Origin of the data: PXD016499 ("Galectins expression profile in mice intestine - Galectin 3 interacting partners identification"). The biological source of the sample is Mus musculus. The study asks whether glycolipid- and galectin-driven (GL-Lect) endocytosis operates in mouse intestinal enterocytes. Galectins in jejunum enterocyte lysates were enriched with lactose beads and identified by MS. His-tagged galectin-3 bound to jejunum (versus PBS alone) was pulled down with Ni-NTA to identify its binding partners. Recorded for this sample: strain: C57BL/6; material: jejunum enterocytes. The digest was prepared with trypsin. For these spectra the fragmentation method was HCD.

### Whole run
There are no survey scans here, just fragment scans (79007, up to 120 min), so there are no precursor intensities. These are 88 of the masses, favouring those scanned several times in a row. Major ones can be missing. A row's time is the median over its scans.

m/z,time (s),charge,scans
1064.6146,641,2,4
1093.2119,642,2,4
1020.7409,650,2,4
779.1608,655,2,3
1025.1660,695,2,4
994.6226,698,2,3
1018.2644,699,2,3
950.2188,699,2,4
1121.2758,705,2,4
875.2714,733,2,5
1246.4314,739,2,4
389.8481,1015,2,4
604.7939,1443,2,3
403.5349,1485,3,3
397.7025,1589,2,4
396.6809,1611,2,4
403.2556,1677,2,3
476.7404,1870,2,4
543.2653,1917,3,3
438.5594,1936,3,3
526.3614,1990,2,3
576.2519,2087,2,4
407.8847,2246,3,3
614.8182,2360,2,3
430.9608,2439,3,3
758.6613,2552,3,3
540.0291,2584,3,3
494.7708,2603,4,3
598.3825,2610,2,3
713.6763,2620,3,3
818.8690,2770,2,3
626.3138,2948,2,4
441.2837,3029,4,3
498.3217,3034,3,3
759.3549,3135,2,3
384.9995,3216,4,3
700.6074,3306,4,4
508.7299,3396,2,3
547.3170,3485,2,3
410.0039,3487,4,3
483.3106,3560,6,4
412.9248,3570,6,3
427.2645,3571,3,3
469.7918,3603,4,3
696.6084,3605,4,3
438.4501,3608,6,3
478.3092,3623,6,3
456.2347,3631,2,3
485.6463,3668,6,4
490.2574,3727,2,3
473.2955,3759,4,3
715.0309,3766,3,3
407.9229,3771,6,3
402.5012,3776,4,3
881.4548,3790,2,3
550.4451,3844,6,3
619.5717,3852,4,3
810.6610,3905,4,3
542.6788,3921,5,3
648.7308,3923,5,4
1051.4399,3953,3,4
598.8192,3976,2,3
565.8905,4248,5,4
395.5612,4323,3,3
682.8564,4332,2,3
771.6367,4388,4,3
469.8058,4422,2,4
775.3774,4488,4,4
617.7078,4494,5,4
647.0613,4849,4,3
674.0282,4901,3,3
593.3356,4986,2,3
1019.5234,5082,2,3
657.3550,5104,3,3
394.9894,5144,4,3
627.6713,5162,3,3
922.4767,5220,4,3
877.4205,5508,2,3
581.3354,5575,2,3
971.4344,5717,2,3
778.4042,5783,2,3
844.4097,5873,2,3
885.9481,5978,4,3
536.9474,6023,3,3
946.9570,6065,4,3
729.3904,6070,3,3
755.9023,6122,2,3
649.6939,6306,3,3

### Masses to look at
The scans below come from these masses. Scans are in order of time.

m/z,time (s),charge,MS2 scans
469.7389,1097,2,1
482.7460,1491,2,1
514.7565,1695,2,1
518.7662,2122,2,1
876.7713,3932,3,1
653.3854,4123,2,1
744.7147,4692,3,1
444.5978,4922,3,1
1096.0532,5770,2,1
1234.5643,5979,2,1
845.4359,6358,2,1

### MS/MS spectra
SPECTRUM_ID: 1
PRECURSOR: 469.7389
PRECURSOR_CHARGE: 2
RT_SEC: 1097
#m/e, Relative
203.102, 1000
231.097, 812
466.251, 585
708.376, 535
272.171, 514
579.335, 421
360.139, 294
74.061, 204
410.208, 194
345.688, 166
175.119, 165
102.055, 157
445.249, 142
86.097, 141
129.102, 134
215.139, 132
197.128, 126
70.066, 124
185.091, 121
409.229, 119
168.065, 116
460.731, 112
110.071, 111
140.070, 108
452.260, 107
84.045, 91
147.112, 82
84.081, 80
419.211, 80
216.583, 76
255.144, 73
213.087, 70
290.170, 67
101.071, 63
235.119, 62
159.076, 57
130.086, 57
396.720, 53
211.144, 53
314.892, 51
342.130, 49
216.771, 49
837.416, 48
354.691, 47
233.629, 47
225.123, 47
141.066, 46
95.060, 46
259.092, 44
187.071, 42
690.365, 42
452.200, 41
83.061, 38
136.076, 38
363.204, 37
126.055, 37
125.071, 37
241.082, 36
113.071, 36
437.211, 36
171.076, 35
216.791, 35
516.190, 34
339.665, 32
Peak identities: y1 = 175.119 | y2 = 272.171 | y3 = 409.229 | y4 = 466.251 | y4^2 = 233.629 | y5 = 579.335 | y5^2 = 290.170 | y6 = 708.376 | y6^2 = 354.691 | y7 = 837.416 | y7^2 = 419.211 | b2 = 231.097 | b3 = 360.139 | y2-NH3 = 255.144 | y6-H2O = 690.365 | y6-H2O^2 = 345.688 | y7-H2O^2 = 410.208 | b2-H2O = 213.087 | b3-H2O = 342.130 | a1 = 74.061 | a2 = 203.102 | parent-H2O^2 = 460.731 | internal-HP = 235.119 | internal-EE-H2O = 241.082 | internal-EE = 259.092 | internal-ELGH = 437.211 | Imm-P = 70.066 | Imm-E-H2O = 84.045 | Imm-L/I = 86.097 | Imm-E = 102.055 | Imm-H = 110.071
Proposed sequence: TEELGHPR (99%)

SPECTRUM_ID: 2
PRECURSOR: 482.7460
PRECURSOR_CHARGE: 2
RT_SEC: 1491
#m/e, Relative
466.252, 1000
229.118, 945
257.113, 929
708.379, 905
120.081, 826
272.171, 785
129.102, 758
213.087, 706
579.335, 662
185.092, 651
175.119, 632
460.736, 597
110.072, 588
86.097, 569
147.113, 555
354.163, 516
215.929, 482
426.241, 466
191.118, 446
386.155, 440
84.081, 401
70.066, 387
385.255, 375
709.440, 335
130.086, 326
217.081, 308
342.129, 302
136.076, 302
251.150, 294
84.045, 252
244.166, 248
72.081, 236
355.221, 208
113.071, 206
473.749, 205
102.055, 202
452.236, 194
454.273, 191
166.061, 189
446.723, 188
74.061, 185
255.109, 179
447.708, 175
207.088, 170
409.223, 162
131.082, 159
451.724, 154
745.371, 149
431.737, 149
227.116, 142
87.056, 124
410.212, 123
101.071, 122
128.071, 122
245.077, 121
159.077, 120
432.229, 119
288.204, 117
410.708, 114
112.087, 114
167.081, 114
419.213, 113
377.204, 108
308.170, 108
Compared with scan 1, the neutral mass is about 26.01 Da heavier. The peaks in common include scan 1's y1, y2, y4, y5, y6 and y7^2. Moved by the same mass: scan 1's b2 to 257.113, b3 to 386.155.
Peak identities: y1 = 175.119 | y2 = 272.171 | y4 = 466.252 | y5 = 579.335 | y6 = 708.379 | y7^2 = 419.213 | b1 = 128.071 | b2 = 257.113 | b3 = 386.155 | y7-H2O^2 = 410.212 | a2 = 229.118 | internal-LGH = 308.170 | Imm-P = 70.066 | Imm-T = 74.061 | Imm-E-H2O = 84.045 | Imm-L/I = 86.097 | Imm-E = 102.055 | Imm-H = 110.072 | Imm-R-NH3 = 112.087
Proposed sequence: (+26)-TEELGHPR (85%) or another sequence or form (15%)

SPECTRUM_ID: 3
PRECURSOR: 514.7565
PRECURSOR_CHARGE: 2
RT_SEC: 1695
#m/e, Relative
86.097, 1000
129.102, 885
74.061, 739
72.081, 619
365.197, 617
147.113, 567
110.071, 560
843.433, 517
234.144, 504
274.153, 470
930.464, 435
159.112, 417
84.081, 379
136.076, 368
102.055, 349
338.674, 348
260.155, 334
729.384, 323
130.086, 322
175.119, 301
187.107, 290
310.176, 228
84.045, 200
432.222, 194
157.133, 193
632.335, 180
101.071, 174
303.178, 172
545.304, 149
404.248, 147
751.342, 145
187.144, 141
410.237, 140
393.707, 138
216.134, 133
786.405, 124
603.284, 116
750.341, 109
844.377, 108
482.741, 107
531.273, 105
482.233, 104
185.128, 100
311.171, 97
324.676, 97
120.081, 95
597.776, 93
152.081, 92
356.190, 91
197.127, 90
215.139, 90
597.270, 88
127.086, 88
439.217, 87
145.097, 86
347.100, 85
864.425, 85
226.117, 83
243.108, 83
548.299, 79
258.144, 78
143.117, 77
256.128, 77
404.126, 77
Peak identities: y1 = 147.113 | y3 = 439.217 | y6 = 844.377 | b2 = 185.128 | y1-H2O = 129.102 | y1-NH3 = 130.086 | y2-H2O = 258.144 | a2 = 157.133 | Imm-E-H2O = 84.045 | Imm-K-NH3 = 84.081 | Imm-L/I = 86.097 | Imm-Q = 101.071 | Imm-E = 102.055 | Imm-Y = 136.076
Proposed sequence: LANQYYEK (75%) or another sequence or form (25%)
Probable co-eluting peptide: VSGGPSLEQR, charge 2, m/z 515.27; its peaks: y1 = 175.119 | b2 = 187.107 | y2 = 303.178 | y3 = 432.222 | y4 = 545.304 | y5 = 632.335 | y6 = 729.384 | y7 = 786.405 | y8 = 843.433 | y9 = 930.464

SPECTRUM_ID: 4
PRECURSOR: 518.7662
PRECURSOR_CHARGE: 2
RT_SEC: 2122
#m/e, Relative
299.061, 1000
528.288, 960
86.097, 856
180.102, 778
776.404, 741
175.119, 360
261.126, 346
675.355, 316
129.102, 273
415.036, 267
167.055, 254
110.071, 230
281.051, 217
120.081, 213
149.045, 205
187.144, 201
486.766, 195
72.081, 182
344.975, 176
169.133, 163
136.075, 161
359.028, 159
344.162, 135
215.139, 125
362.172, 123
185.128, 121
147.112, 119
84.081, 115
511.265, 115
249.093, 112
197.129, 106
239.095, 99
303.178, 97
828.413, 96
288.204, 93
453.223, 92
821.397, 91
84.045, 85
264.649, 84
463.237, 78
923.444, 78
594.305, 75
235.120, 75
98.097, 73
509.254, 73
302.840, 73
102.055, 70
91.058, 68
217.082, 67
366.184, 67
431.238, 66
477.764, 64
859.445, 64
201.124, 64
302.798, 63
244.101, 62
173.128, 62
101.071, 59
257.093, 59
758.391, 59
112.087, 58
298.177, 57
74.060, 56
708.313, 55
Peak identities: y1 = 175.119 | y2 = 303.178 | y3 = 431.238 | y4 = 528.288 | y4^2 = 264.649 | y5 = 675.355 | y6 = 776.404 | y7 = 923.444 | b2 = 261.126 | b3 = 362.172 | y4-NH3 = 511.265 | y6-H2O = 758.391 | y7-CH4SO = 859.445 | y7-H2O^2 = 453.223 | b2-CH4SO = 197.129 | b3-CH4SO = 298.177 | b3-H2O = 344.162 | parent-CH4SO^2 = 486.766 | Imm-T = 74.060 | Imm-Q-NH3 = 84.045 | Imm-L/I = 86.097 | Imm-Q = 101.071 | Imm-R-NH3 = 112.087 | Imm-F = 120.081
Proposed sequence: IM(ox)TFPQQR (99%)

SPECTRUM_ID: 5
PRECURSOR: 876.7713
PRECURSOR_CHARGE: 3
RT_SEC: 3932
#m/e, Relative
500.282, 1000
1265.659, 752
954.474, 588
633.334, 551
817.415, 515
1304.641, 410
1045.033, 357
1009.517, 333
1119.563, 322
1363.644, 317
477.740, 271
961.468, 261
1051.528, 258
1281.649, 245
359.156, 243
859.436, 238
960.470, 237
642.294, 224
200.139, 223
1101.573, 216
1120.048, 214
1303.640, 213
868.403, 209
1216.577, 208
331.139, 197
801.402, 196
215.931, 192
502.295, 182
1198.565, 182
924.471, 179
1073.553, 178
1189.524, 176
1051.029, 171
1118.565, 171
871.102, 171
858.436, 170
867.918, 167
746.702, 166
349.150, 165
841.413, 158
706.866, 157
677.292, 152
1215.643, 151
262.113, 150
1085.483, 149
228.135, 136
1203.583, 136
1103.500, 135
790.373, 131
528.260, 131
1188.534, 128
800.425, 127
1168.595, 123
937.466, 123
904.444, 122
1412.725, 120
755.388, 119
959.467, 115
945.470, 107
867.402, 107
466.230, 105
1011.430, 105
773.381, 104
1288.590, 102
Peak identities: y7 = 817.415 | y8 = 954.474 | y8^2 = 477.740 | y10 = 1168.595 | y11 = 1265.659 | y11^2 = 633.334 | y12 = 1412.725 | y12^2 = 706.866 | y16^2 = 937.466 | y18^2 = 1051.029 | y19^2 = 1119.563 | y19^3 = 746.702 | b2 = 228.135 | b4 = 528.260 | b5 = 642.294 | b6 = 755.388 | b9 = 1103.500 | b10 = 1216.577 | b11 = 1363.644 | b9-H2O = 1085.483 | b10-H2O = 1198.565 | a2 = 200.139 | parent-NH3^3 = 871.102 | y18^2 M+1 = 1051.528
Proposed sequence: NLYHNLC(cam)TSLFPTIHGNDEVKR (99%)

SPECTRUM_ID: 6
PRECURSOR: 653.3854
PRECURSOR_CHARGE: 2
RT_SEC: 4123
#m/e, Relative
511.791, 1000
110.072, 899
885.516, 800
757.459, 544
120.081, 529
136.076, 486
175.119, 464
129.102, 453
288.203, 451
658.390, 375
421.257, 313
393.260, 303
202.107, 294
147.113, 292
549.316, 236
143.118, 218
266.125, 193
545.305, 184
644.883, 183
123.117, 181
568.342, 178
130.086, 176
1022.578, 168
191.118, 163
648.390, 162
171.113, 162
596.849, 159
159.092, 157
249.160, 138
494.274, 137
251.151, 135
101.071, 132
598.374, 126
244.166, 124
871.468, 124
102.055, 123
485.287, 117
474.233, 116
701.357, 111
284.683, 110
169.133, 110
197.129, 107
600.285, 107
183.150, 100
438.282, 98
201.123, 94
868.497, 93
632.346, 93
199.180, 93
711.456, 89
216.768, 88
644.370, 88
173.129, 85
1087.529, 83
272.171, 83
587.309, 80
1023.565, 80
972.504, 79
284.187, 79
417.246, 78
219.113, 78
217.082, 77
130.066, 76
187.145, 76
Peak identities: y1 = 175.119 | y2 = 288.203 | y3 = 417.246 | y4 = 545.305 | y5 = 658.390 | y6 = 757.459 | y7 = 885.516 | y8 = 1022.578 | y8^2 = 511.791 | y10^2 = 596.849 | b2 = 171.113 | b4 = 421.257 | b5 = 549.316 | b6 = 648.390 | y7-NH3 = 868.497 | a2 = 143.118 | a4 = 393.260 | internal-LH = 251.151 | internal-HQ = 266.125 | Imm-Q = 101.071 | Imm-E = 102.055 | Imm-H = 110.072
Proposed sequence: LGLHQVLQELR (99%)

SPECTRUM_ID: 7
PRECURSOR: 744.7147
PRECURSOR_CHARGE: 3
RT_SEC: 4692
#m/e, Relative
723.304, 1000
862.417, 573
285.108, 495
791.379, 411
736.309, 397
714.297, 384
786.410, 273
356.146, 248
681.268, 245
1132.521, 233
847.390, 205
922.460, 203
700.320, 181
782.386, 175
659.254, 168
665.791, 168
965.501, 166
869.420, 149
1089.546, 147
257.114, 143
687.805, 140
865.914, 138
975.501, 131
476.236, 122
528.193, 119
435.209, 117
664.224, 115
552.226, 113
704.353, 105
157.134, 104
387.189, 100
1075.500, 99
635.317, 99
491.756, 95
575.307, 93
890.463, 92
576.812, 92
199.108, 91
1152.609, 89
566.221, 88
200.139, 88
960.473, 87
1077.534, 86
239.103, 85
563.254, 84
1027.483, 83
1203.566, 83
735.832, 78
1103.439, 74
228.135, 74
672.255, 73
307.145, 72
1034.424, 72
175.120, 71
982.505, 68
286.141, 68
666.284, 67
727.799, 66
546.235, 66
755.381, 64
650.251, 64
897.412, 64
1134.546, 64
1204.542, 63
Peak identities: y4 = 476.236 | y5 = 575.307 | y6 = 704.353 | y7 = 791.379 | y8 = 862.417 | y9 = 975.501 | y10 = 1089.546 | b2 = 228.135 | y3-H2O = 387.189 | a2 = 200.139
Proposed sequence: (cam)-LGIPMSVLM(ox)GANIASEVAEEK (25%) or (cam)-LGIPM(ox)SVLMGANIASEVAEEK (15%) or another sequence or form (60%)
Same sequence; the site is what is uncertain.

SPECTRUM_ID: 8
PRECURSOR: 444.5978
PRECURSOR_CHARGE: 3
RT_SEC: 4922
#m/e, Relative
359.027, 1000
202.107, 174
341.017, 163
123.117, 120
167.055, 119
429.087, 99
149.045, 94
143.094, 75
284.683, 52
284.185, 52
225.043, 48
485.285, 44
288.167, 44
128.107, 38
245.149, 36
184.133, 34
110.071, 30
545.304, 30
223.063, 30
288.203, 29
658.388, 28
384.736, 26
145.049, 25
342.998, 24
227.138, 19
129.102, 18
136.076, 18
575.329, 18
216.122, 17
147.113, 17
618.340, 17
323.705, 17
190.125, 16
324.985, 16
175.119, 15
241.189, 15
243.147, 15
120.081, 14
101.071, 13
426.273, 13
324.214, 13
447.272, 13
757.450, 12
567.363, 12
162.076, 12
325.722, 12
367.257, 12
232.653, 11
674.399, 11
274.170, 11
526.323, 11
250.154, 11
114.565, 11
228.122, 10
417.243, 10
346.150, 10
Peak identities: y1 = 175.119 | y2 = 288.203 | y3 = 417.243 | y4 = 545.304 | y5 = 658.388 | y6 = 757.450 | b4 = 447.272 | b5 = 575.329 | b5^2 = 288.167 | b6 = 674.399 | Imm-Q = 101.071 | Imm-H = 110.071
Proposed sequence: (+26)-LGLHQVLQELR (40%) or another sequence or form (60%)

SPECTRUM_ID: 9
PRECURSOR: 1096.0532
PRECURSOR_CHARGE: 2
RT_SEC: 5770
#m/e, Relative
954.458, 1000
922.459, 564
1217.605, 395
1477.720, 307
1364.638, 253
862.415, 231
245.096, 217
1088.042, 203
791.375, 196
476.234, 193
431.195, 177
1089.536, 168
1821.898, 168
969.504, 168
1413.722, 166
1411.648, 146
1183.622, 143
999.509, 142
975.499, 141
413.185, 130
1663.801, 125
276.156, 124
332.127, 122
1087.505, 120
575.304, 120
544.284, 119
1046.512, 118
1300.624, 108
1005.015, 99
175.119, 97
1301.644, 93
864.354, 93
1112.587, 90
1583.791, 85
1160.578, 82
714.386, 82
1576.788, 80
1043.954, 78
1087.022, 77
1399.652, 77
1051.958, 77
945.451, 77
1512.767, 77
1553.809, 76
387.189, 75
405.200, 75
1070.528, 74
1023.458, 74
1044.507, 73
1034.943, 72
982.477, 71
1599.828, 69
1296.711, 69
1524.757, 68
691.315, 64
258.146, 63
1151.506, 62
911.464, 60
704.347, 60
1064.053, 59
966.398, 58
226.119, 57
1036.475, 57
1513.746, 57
Peak identities: y2 = 276.156 | y3 = 405.200 | y4 = 476.234 | y5 = 575.304 | y6 = 704.347 | y7 = 791.375 | y8 = 862.415 | y9 = 975.499 | y10 = 1089.536 | y11 = 1160.578 | y12 = 1217.605 | y13 = 1364.638 | y14 = 1477.720 | y15 = 1576.788 | y18^2 = 954.458 | b7 = 714.386 | y2-H2O = 258.146 | y3-H2O = 387.189 | y14-CH4SO = 1413.722 | y16-CH4SO = 1599.828 | y18-CH4SO^2 = 922.459 | y18-H2O^2 = 945.451 | parent-CH4SO^2 = 1064.053 | internal-PM(ox) = 245.096 | internal-PM(ox)S = 332.127 | internal-PM(ox)SV = 431.195 | internal-PM(ox)SVLM(ox) = 691.315
Proposed sequence: LGIPM(ox)SVLM(ox)GANIASEVAEEK (99%)

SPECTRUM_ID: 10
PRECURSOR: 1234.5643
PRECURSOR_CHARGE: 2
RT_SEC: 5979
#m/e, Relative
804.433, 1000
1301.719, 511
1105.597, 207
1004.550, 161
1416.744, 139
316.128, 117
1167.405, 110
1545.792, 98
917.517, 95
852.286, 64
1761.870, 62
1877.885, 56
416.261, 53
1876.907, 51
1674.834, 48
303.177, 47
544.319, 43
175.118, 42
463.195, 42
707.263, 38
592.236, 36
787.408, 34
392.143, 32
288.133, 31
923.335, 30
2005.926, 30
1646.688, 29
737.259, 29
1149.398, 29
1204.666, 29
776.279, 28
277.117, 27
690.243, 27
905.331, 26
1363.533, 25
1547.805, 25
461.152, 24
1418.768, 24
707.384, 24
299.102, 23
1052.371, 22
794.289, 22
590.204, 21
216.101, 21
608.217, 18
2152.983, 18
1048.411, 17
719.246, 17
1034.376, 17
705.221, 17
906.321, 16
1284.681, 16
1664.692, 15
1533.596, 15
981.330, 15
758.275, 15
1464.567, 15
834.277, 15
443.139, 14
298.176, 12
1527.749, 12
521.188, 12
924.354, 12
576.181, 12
Peak identities: y1 = 175.118 | y2 = 303.177 | y3 = 416.261 | y4 = 544.319 | y5 = 707.384 | y6 = 804.433 | y7 = 917.517 | y8 = 1004.550 | y9 = 1105.597 | y10 = 1204.666 | y11 = 1301.719 | y12 = 1416.744 | y13 = 1545.792 | y14 = 1674.834 | y15 = 1761.870 | y16 = 1876.907 | y17 = 2005.926 | y18 = 2152.983 | b2 = 316.128 | b3 = 463.195 | b4 = 592.236 | b5 = 707.263 | b6 = 794.289 | b7 = 923.335 | b8 = 1052.371 | b9 = 1167.405 | b11 = 1363.533 | b12 = 1464.567 | b14 = 1664.692 | y6-NH3 = 787.408 | y11-NH3 = 1284.681 | b6-H2O = 776.279 | b7-H2O = 905.331 | b8-H2O = 1034.376 | b9-H2O = 1149.398 | b13-H2O = 1533.596 | b14-H2O = 1646.688 | a2 = 288.133 | internal-EF = 277.117 | internal-PVT = 298.176 | internal-FED = 392.143 | internal-EDSE = 461.152 | internal-EFED = 521.188
Proposed sequence: WEFEDSEEDPVTSIPYQLQR (99%)

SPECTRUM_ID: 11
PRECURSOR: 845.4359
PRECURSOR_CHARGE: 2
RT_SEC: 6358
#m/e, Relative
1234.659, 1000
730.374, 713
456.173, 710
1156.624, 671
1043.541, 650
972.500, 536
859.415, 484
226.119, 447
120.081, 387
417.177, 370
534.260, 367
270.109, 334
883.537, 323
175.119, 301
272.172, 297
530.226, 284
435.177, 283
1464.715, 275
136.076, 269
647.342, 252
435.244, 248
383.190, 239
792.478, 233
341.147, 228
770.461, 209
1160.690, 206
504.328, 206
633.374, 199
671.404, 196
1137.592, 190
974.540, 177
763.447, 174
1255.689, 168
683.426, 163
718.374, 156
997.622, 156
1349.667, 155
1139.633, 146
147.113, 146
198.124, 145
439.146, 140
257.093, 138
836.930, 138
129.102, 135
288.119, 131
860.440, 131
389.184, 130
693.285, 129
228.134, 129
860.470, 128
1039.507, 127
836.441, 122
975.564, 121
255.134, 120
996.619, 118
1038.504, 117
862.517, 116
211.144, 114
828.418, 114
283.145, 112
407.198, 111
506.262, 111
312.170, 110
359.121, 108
Peak identities: y1 = 175.119 | y6 = 730.374 | y7 = 859.415 | y8 = 972.500 | y9 = 1043.541 | y10 = 1156.624 | y11 = 1255.689 | b3 = 288.119 | b5 = 534.260 | b6 = 647.342 | b7 = 718.374 | b3-H2O = 270.109 | b4-H2O = 417.177 | a5 = 506.262 | parent-H2O^2 = 836.441 | parent-NH3^2 = 836.930 | Imm-F = 120.081
Proposed sequence: (ac)-ASSFVLALEPELESR (85%) or another sequence or form (15%)

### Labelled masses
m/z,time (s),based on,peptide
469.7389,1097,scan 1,TEELGHPR
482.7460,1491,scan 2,(+26)-TEELGHPR
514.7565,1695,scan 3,LANQYYEK (uncertain)
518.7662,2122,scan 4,IM(ox)TFPQQR
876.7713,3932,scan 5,NLYHNLC(cam)TSLFPTIHGNDEVKR
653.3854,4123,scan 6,LGLHQVLQELR
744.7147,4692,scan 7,(cam)-LGIPMSVLM(ox)GANIASEVAEEK (only a guess)
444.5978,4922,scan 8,(+26)-LGLHQVLQELR (only a guess)
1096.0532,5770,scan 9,LGIPM(ox)SVLM(ox)GANIASEVAEEK
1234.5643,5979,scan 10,WEFEDSEEDPVTSIPYQLQR
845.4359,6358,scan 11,(ac)-ASSFVLALEPELESR